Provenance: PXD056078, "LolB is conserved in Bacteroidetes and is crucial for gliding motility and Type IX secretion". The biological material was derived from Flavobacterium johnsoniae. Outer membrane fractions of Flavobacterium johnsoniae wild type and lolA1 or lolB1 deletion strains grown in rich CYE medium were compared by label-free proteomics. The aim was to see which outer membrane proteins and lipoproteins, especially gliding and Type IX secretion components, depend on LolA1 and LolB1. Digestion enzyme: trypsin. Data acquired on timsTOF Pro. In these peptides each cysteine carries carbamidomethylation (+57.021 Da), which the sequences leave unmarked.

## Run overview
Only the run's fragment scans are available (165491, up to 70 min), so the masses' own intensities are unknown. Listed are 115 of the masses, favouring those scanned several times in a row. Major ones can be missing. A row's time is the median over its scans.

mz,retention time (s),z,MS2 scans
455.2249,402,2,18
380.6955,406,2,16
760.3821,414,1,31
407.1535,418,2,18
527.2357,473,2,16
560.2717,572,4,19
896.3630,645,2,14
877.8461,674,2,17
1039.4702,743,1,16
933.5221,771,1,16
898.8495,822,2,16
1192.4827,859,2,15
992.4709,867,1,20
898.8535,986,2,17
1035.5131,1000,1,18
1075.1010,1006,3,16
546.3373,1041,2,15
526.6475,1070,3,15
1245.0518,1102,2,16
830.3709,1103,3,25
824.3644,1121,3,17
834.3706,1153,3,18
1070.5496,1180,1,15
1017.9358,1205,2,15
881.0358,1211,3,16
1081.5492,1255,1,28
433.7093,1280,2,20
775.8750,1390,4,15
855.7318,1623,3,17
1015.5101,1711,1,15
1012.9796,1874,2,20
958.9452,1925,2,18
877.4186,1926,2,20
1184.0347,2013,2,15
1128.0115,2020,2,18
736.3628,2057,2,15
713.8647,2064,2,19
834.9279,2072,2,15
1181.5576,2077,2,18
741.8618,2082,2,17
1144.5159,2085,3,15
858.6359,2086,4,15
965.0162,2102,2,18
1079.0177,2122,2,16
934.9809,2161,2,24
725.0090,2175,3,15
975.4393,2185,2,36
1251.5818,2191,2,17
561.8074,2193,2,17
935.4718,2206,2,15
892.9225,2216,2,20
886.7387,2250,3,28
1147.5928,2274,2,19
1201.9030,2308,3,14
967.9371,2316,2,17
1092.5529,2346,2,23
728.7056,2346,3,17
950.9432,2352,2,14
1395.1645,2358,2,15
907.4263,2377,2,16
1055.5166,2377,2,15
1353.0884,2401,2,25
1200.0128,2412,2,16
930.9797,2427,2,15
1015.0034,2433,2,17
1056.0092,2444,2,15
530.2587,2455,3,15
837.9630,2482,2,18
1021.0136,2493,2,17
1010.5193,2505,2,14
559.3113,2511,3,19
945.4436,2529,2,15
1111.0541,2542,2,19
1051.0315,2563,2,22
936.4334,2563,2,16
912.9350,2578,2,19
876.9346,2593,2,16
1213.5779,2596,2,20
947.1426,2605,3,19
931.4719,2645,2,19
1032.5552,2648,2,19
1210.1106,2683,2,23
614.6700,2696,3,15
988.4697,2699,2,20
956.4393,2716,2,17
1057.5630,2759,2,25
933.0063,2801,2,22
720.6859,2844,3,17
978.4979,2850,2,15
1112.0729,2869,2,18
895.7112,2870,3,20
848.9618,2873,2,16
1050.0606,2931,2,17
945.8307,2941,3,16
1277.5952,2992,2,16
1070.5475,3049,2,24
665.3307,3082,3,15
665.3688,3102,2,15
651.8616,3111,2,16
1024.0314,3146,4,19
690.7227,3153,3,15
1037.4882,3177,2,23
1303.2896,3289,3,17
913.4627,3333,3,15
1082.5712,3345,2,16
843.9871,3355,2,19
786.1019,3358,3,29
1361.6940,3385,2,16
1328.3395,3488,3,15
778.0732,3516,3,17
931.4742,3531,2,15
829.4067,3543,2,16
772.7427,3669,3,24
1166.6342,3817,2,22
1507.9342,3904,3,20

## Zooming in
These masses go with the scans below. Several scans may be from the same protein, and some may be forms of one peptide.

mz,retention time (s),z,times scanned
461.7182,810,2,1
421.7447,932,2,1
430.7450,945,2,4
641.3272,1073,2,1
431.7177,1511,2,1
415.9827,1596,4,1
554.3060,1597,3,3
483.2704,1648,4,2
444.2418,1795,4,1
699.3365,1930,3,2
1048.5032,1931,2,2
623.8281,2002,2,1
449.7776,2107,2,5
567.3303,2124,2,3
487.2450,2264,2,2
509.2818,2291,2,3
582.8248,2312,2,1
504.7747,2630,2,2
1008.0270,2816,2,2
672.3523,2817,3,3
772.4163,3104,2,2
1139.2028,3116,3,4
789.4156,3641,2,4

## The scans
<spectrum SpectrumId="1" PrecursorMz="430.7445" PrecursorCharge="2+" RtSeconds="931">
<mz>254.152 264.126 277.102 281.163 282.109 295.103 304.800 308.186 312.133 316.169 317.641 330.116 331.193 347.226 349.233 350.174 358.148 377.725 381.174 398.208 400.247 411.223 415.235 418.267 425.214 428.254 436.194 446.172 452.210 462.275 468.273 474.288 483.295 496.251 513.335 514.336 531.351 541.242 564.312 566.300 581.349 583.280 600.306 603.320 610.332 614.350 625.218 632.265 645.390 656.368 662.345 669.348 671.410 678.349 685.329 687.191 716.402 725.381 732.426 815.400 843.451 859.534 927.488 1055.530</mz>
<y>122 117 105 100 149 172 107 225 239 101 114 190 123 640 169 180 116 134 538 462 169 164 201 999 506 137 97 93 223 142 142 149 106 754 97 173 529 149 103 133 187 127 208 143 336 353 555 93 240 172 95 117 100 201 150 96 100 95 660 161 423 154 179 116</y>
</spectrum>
Top candidate: QSNLALSK
Conf.: 99%
Assigned peaks:
347.226,y3
418.267,y4
531.351,y5
645.390,y6
732.426,y7
513.335,y5-H2O
312.133,b3-H2O
425.214,b4-H2O
496.251,b5-H2O

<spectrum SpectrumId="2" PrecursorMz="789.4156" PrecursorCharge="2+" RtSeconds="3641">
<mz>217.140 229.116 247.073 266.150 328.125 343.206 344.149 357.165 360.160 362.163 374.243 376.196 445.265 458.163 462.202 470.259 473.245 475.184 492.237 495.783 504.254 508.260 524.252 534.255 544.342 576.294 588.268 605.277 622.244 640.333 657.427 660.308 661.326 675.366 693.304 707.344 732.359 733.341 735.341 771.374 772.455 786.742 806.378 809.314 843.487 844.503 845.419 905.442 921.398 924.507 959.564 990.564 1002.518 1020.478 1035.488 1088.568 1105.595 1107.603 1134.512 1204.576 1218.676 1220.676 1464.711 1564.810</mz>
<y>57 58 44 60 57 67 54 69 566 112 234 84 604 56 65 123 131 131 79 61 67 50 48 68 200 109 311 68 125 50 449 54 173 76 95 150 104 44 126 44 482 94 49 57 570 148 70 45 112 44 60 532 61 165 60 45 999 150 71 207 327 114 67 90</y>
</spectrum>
Top candidate: IDMLDFADLVALNK
Conf.: 99%
Assigned peaks:
374.243,y3
544.342,y5
657.427,y6
772.455,y7
843.487,y8
990.564,y9
495.783,y9++
1105.595,y10
1218.676,y11
675.366,y12++
1464.711,y13
229.116,b2
360.160,b3
473.245,b4
588.268,b5
735.341,b6
806.378,b7
921.398,b8
1204.576,b11
1088.568,y10-NH3
707.344,a6
247.073,DM internal
475.184,DMLD internal

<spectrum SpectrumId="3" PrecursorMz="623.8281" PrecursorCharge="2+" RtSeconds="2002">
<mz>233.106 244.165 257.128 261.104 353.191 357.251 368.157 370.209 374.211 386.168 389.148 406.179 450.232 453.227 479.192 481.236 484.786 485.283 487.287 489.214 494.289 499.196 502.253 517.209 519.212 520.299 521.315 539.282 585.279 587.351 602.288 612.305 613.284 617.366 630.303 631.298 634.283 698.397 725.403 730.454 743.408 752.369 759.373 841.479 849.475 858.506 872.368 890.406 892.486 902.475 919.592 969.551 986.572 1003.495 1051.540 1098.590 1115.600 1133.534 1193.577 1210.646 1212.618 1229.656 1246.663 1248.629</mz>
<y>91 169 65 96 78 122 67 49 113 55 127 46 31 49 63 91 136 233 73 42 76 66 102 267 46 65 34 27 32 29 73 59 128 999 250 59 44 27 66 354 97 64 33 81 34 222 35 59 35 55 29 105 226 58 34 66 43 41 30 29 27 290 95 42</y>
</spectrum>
Top candidate: MEQQIPYIPK
Conf.: 99%
Assigned peaks:
244.165,y2
357.251,y3
617.366,y5
730.454,y6
858.506,y7
986.572,y8
1115.600,y9
389.148,b3
517.209,b4
630.303,b5
890.406,b7
1003.495,b8
841.479,y7-NH3
969.551,y8-NH3
485.283,y8-NH3++
1098.590,y9-NH3
499.196,b4-H2O
489.214,a4
368.157,EQQ-H2O internal
370.209,QQI internal
374.211,IPY internal
386.168,EQQ internal

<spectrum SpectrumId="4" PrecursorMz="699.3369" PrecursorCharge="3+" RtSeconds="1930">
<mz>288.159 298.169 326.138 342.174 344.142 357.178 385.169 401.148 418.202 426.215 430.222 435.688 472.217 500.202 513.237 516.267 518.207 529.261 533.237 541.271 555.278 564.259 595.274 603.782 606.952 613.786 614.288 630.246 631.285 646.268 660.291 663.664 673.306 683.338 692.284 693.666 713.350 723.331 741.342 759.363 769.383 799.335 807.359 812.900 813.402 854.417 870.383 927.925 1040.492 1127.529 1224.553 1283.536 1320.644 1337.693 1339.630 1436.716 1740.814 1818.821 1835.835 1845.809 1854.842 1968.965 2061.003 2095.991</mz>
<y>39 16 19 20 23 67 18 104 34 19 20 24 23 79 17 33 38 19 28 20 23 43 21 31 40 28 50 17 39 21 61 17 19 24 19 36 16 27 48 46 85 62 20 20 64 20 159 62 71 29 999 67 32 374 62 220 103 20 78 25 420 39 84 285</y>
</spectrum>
Top candidate: AGIDDSTVLPSGIAEHDENR
Conf.: 99%
Assigned peaks:
418.202,y3
533.237,y4
799.335,y6
870.383,y7
435.688,y7++
1040.492,y9
1127.529,y10
564.259,y10++
1224.553,y11
1436.716,y13
769.383,y14++
812.900,y15++
1854.842,y17
927.925,y17++
357.178,b4
660.291,b7
759.363,b8
603.782,y11-H2O++
1320.644,y12-NH3
741.342,b8-H2O
854.417,b9-H2O
693.666,precursor-NH3+++
2095.991,precursor
555.278,PSGIAE internal

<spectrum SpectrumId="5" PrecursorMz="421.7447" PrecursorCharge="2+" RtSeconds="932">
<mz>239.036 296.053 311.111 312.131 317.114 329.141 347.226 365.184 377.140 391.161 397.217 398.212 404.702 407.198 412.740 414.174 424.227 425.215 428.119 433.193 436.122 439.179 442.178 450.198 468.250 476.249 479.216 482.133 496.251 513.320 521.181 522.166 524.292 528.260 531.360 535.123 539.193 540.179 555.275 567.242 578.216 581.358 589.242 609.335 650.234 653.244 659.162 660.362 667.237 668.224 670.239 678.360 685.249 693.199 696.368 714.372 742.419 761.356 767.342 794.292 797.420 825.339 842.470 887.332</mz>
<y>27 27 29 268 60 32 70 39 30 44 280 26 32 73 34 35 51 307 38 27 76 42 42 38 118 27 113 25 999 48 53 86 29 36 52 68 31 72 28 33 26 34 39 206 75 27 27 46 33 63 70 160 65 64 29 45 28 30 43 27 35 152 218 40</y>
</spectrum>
Top candidate: none found

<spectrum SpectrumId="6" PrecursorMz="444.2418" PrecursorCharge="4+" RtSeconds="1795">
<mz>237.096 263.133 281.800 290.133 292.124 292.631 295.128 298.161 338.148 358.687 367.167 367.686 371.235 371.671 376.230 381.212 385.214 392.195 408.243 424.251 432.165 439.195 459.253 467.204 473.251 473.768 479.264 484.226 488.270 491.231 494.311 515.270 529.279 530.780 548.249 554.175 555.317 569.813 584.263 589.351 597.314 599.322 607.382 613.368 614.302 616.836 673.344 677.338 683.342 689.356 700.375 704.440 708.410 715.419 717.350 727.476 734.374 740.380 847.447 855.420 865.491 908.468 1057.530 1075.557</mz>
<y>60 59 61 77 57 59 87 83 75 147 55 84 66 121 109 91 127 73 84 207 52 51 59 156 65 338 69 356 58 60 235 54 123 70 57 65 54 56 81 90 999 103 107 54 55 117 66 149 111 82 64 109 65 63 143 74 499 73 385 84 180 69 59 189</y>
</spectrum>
Top candidate: IIQSTGVEVIHLGHDR
Conf.: 90%
Assigned peaks:
484.226,y4
597.314,y5
734.374,y6
367.686,y6++
847.447,y7
473.768,y8++
1075.557,y9
467.204,y4-NH3
717.350,y6-NH3
358.687,y6-H2O++
529.279,y9-H2O++
424.251,b4-H2O
479.264,EVIH internal

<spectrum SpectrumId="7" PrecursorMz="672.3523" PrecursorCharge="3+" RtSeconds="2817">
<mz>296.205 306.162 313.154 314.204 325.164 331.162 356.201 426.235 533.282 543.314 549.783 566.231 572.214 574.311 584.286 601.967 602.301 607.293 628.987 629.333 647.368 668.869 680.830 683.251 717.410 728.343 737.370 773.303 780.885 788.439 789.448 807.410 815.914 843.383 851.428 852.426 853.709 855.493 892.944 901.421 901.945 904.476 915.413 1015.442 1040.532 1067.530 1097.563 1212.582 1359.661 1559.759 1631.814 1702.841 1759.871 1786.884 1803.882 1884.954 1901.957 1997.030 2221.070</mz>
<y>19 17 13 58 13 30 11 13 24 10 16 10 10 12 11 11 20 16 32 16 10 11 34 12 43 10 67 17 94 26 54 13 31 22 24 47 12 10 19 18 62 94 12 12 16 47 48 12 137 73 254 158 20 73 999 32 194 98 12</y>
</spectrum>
Top candidate: IVTAASLFDGHDAAINIMR
Conf.: 99%
Assigned peaks:
306.162,y2
533.282,y4
717.410,y6
788.439,y7
1040.532,y9
1097.563,y10
1212.582,y11
1359.661,y12
1559.759,y14
815.914,y15++
851.428,y16++
901.945,y17++
1901.957,y18
314.204,b3
543.314,b6
629.333,y5-NH3
728.343,y13-NH3++
892.944,y17-H2O++
1884.954,y18-NH3
331.162,TAAS internal

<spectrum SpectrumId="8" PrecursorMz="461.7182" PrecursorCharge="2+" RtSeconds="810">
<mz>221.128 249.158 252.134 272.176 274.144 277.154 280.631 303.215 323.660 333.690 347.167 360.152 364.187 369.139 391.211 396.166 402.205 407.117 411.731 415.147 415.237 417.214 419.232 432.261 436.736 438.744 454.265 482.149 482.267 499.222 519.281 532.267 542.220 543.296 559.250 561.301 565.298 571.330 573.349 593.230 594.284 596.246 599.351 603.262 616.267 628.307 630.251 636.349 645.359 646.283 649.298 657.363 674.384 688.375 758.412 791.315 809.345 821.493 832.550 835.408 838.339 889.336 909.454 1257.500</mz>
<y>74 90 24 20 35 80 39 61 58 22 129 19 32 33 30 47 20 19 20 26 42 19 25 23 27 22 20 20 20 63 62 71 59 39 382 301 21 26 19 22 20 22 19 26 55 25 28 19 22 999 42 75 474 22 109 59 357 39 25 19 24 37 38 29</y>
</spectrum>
Top candidate: IYSPDDGR
Conf.: 99%
Assigned peaks:
347.167,y3
559.250,y5
646.283,y6
809.345,y7
277.154,b2
364.187,b3
542.220,y5-NH3
396.166,y7-H2O++
249.158,a2
415.147,SPDD internal

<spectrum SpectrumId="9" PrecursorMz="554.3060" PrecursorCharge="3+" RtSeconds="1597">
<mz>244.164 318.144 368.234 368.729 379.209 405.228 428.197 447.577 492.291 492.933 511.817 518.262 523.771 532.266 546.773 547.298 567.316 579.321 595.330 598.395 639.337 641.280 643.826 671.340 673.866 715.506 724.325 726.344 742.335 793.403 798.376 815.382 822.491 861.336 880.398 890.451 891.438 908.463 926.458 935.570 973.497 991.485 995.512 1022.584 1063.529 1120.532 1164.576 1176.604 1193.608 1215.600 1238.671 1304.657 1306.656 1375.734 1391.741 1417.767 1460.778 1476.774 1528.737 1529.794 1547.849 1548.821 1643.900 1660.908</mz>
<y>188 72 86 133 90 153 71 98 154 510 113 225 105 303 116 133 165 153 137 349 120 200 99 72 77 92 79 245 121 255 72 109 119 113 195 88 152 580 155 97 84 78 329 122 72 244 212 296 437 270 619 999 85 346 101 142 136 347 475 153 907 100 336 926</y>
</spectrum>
Top candidate: IATHSESLSHLQIPK
Conf.: 99%
Assigned peaks:
244.164,y2
598.395,y5
368.234,y6++
822.491,y7
935.570,y8
1022.584,y9
1238.671,y11
1375.734,y12
1476.774,y13
492.933,y13+++
726.344,b7
926.458,b9
1063.529,b10
532.266,b10++
1176.604,b11
1304.657,b12
1417.767,b13
567.316,y10-H2O++
1529.794,y14-H2O
405.228,b4-H2O
908.463,b9-H2O
643.826,b12-H2O++
1660.908,precursor
379.209,HLQ internal
492.291,HLQI internal

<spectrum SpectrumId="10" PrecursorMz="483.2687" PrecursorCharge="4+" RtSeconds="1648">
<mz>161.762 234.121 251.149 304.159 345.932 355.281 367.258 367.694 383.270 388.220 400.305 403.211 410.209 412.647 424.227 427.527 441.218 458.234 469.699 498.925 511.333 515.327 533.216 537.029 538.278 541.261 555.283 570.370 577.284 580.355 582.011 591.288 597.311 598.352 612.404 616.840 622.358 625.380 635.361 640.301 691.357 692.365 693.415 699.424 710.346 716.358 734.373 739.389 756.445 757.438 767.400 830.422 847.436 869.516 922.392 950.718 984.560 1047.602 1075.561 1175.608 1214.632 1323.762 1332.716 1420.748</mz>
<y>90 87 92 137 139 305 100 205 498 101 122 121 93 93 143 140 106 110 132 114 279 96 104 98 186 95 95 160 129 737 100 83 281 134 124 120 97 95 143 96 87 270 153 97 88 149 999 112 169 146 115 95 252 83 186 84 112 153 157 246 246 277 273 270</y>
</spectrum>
Relative to scan 6, the neutral mass is about 156.11 Da heavier. Shared peaks include that scan's y5, y6, y6++ and y9.
Top candidate: RIIQSTGVEVIHLGHDR
Conf.: 99%
Assigned peaks:
597.311,y5
734.373,y6
367.694,y6++
424.227,y7++
1075.561,y9
538.278,y9++
1332.716,y12
383.270,b3
511.333,b4
699.424,b6
756.445,b7
984.560,b9
716.358,y6-H2O
830.422,y7-NH3
1214.632,y11-NH3
580.355,b5-H2O
355.281,a3
251.149,IH internal

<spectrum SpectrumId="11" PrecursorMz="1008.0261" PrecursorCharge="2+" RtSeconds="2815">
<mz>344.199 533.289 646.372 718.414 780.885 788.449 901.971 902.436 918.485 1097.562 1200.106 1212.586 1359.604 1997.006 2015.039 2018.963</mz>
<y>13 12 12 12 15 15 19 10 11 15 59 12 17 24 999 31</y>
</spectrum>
Same neutral mass as scan 7, in a different charge state and at about the same time. Shared peaks include scan 7's y4, y7, y10 and y11.
Top candidate: IVTAASLFDGHDAAINIMR
Conf.: 90%
Assigned peaks:
533.289,y4
646.372,y5
788.449,y7
1097.562,y10
1212.586,y11
2015.039,precursor

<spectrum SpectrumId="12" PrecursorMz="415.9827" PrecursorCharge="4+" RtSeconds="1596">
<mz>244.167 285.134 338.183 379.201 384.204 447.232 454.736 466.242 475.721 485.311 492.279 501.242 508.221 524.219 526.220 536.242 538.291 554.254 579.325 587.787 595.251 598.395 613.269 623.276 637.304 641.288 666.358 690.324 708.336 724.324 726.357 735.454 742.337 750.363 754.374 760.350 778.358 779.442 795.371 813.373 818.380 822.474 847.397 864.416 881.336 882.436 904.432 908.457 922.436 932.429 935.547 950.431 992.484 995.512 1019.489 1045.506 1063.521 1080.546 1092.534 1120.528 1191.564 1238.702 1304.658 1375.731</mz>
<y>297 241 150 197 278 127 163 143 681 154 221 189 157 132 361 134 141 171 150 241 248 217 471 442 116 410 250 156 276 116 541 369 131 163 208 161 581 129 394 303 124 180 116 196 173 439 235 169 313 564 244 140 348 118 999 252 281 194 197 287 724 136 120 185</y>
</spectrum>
The same neutral mass as scan 9, in a different charge state and at about the same time. Shared peaks include scan 9's b10, b12, y2, y5 and y12.
Top candidate: IATHSESLSHLQIPK
Conf.: 99%
Assigned peaks:
244.167,y2
485.311,y4
598.395,y5
735.454,y6
1375.731,y12
1063.521,b10
1304.658,b12
708.336,b7-H2O
908.457,b9-H2O
1045.506,b10-H2O

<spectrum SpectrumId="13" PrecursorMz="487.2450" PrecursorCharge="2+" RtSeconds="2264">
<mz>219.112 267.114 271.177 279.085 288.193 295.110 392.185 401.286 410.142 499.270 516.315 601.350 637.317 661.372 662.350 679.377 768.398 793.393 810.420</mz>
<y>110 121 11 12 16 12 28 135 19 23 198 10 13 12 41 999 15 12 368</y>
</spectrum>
Top candidate: YMYDLLR
Conf.: 99%
Assigned peaks:
401.286,y3
516.315,y4
679.377,y5
810.420,y6
295.110,b2
271.177,y2-NH3
661.372,y5-H2O
662.350,y5-NH3
793.393,y6-NH3
267.114,a2

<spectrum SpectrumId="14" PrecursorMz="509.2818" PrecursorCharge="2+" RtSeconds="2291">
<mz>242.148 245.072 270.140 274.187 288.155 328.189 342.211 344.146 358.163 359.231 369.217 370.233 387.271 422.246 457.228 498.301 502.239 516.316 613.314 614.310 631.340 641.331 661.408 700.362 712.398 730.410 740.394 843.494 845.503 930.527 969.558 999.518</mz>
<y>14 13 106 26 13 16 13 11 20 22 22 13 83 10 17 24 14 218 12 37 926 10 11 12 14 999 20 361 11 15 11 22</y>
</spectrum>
Top candidate: SSLVDELVR
Conf.: 99%
Assigned peaks:
274.187,y2
387.271,y3
516.316,y4
631.340,y5
730.410,y6
843.494,y7
422.246,y7++
930.527,y8
288.155,b3
498.301,y4-H2O
614.310,y5-NH3
712.398,y6-H2O
369.217,b4-H2O
328.189,LVD internal
344.146,VDE internal
358.163,DEL internal
457.228,LVDE internal

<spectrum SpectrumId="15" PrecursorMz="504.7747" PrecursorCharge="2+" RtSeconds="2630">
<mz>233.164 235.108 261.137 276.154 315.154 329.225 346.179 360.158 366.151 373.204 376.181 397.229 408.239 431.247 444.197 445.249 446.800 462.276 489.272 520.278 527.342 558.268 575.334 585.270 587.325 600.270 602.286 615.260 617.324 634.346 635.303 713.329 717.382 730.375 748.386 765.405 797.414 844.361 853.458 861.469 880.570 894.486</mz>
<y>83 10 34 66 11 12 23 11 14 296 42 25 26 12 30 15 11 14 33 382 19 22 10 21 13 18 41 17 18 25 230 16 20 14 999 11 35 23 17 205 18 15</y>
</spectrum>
Top candidate: FLIDFPEK
Conf.: 99%
Assigned peaks:
276.154,y2
373.204,y3
520.278,y4
635.303,y5
748.386,y6
861.469,y7
431.247,y7++
489.272,b4
730.375,y6-H2O
233.164,a2
360.158,DFP internal

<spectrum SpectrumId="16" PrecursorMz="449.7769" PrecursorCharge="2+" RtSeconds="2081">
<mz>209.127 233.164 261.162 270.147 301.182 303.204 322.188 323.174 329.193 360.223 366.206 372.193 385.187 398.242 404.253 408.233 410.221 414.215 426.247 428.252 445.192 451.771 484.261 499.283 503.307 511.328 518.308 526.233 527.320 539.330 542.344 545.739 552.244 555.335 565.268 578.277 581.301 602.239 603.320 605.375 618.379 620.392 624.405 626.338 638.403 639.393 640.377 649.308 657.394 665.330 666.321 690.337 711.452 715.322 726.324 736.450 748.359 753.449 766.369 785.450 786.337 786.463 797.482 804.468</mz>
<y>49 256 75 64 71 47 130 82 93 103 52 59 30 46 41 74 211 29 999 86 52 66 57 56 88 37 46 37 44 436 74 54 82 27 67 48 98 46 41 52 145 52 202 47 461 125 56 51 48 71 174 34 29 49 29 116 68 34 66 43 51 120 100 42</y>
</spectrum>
Top candidate: IFVIPPGR
Conf.: 98%
Assigned peaks:
329.193,y3
426.247,y4
539.330,y5
638.403,y6
261.162,b2
360.223,b3
408.233,y4-H2O
233.164,a2

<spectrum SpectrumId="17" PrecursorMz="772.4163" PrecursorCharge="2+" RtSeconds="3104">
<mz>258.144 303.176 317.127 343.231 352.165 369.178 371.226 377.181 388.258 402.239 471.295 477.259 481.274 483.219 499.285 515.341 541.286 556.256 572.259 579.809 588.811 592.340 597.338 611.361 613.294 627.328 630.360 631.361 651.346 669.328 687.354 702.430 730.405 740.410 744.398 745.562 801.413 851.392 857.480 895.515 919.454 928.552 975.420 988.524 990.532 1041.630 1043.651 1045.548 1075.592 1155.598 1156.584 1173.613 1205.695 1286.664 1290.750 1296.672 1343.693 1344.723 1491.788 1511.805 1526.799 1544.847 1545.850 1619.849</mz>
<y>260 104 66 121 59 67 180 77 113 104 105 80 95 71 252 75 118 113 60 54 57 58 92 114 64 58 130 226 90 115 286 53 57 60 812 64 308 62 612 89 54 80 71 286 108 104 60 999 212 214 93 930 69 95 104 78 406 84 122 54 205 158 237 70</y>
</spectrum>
Top candidate: SLGLQGMINDLVQR
Conf.: 99%
Assigned peaks:
303.176,y2
402.239,y3
630.360,y5
744.398,y6
857.480,y7
988.524,y8
1045.548,y9
1173.613,y10
1286.664,y11
1343.693,y12
258.144,b3
371.226,b4
499.285,b5
687.354,b7
1155.598,y10-H2O
1156.584,y10-NH3
481.274,b5-H2O
669.328,b7-H2O
343.231,a4
317.127,QGM internal

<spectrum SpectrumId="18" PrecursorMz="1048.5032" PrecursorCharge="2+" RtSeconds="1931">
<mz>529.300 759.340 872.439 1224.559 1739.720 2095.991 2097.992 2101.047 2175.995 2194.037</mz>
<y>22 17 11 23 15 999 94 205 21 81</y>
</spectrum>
Top candidate: AGIDDSTVLPSGIAEHDENR
Conf.: 60%
Alternative assignments: something else (40%)
Assigned peaks:
1224.559,y11
759.340,b8
872.439,b9
2095.991,precursor

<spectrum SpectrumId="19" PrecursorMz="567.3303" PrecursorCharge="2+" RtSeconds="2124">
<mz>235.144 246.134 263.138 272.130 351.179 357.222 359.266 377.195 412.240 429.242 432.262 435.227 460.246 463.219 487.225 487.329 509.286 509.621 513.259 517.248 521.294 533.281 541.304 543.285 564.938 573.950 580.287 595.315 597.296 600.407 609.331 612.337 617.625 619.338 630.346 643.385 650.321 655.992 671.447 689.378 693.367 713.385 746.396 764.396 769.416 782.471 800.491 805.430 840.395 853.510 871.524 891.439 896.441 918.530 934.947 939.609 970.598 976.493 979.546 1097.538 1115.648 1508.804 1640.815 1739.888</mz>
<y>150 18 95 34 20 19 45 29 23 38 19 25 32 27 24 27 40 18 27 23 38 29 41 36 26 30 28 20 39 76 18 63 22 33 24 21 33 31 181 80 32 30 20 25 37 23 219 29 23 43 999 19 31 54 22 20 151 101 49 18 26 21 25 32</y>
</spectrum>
Top candidate: YVAEAIQVLK
Conf.: 99%
Assigned peaks:
359.266,y3
487.329,y4
600.407,y5
671.447,y6
800.491,y7
871.524,y8
970.598,y9
263.138,b2
463.219,b4
782.471,y7-H2O
853.510,y8-H2O
235.144,a2
435.227,a4

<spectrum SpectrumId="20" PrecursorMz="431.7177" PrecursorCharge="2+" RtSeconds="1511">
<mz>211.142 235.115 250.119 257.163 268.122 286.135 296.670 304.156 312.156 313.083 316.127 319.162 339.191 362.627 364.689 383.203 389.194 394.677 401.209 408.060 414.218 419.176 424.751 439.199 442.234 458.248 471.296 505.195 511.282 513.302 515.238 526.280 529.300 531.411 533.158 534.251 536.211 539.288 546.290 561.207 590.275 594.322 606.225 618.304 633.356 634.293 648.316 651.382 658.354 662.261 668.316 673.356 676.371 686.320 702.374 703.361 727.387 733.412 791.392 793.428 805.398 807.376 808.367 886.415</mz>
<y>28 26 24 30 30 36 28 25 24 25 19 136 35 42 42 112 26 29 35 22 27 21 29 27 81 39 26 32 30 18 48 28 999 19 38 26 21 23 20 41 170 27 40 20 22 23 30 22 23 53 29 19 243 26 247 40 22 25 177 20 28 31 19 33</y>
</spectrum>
Top candidate: ADFPIGDK
Conf.: 95%
Assigned peaks:
319.162,y3
529.300,y5
676.371,y6
791.392,y7
511.282,y5-H2O
658.354,y6-H2O
316.127,b3-H2O
211.142,PI internal

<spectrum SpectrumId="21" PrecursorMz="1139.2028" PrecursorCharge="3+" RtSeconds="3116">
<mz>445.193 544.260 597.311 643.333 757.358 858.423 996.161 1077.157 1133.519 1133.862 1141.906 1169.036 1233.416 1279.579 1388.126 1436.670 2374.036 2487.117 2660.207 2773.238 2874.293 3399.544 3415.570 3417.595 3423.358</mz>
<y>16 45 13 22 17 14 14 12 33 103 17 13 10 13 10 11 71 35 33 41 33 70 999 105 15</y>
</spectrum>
Top candidate: SVEEVVNTAIQEDANAIAMTSYQGGHNEYFK
Conf.: 60%
Alternative assignments: something else (40%)
Assigned peaks:
2374.036,y21
2487.117,y22
1279.579,y23++
2773.238,y25
1436.670,y26++
1077.157,y29+++
445.193,b4
544.260,b5
643.333,b6
757.358,b7
858.423,b8
1133.519,precursor-NH3+++
3415.570,precursor
1133.862,precursor-NH3+++ 13C

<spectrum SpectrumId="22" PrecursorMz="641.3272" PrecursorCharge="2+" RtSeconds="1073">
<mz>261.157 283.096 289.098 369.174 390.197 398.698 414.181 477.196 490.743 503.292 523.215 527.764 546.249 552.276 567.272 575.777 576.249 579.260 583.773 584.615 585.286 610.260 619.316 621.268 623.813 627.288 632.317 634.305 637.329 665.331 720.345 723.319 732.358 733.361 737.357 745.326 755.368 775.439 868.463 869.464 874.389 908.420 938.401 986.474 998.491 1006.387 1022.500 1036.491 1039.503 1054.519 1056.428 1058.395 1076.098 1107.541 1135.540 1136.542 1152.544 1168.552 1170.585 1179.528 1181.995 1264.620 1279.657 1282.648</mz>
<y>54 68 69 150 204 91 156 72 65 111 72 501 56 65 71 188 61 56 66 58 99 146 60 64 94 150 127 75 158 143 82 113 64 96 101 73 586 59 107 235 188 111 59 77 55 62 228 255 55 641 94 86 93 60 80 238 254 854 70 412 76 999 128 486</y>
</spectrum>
Top candidate: LNGEIDHIENK
Conf.: 99%
Assigned peaks:
261.157,y2
390.197,y3
503.292,y4
755.368,y6
868.463,y7
1054.519,y9
527.764,y9++
1168.552,y10
1135.540,b10
737.357,y6-H2O
490.743,y8-NH3++
1036.491,y9-H2O
575.777,y10-H2O++
1107.541,a10
632.317,precursor-H2O++

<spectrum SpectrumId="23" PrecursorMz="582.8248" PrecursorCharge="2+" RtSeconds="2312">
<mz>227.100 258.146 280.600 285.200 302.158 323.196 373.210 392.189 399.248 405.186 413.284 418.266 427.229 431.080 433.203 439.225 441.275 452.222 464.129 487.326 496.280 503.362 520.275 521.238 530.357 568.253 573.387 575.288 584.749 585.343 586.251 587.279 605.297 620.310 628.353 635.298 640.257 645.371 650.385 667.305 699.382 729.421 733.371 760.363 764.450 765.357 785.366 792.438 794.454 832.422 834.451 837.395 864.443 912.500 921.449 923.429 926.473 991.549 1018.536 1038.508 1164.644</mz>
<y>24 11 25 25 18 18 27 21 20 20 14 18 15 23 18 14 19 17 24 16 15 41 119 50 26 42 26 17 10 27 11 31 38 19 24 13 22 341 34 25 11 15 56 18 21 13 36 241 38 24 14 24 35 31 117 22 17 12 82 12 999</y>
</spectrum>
Relative to scan 15, this peptide measures about 156.10 Da heavier. The peaks in common include that scan's y3, y4 and y5. Shifted by that mass: scan 15's b4 to 645.371 (b5 here).
Top candidate: RFLIDFPEK
Conf.: 95%
Assigned peaks:
373.210,y3
520.275,y4
635.298,y5
645.371,b5
792.438,b6
1018.536,b8
258.146,y2-H2O
399.248,b3-H2O
1164.644,precursor

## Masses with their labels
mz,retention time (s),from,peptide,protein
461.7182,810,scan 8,IYSPDDGR,icmF
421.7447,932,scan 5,unassigned,-
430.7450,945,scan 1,QSNLALSK,icmF
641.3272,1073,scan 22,LNGEIDHIENK,icmF
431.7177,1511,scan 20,ADFPIGDK,icmF
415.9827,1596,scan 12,IATHSESLSHLQIPK,icmF
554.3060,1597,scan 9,IATHSESLSHLQIPK,icmF
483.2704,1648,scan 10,RIIQSTGVEVIHLGHDR,icmF
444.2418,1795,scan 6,IIQSTGVEVIHLGHDR,icmF
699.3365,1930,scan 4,AGIDDSTVLPSGIAEHDENR,icmF
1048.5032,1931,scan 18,AGIDDSTVLPSGIAEHDENR (uncertain),"icmF, if the peptide is right"
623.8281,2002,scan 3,MEQQIPYIPK,icmF
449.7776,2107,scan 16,IFVIPPGR,icmF
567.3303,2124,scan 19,YVAEAIQVLK,icmF
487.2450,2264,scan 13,YMYDLLR,icmF
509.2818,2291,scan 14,SSLVDELVR,icmF
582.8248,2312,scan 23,RFLIDFPEK,icmF
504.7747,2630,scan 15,FLIDFPEK,icmF
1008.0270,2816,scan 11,IVTAASLFDGHDAAINIMR,icmF
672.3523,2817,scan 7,IVTAASLFDGHDAAINIMR,icmF
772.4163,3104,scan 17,SLGLQGMINDLVQR,icmF
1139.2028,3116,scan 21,SVEEVVNTAIQEDANAIAMTSYQGGHNEYFK (uncertain),"icmF, if the peptide is right"
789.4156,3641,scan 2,IDMLDFADLVALNK,icmF

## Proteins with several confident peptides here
- Scans 1, 2, 3, 4, 6, 7, 8, 9, 10, 11, 12, 13, 14, 15, 16, 17, 19, 20, 22 and 23: 18 peptides of Fused isobutyryl-CoA mutase (icmF, A5FHG1). These scans cover residues 1-10, 15-50, 82-88, 121-161, 210-227, 269-286, 331-344, 423-430, 478-497 and 548-562 of its 1146 residues. Scans 18 and 21 may belong here too.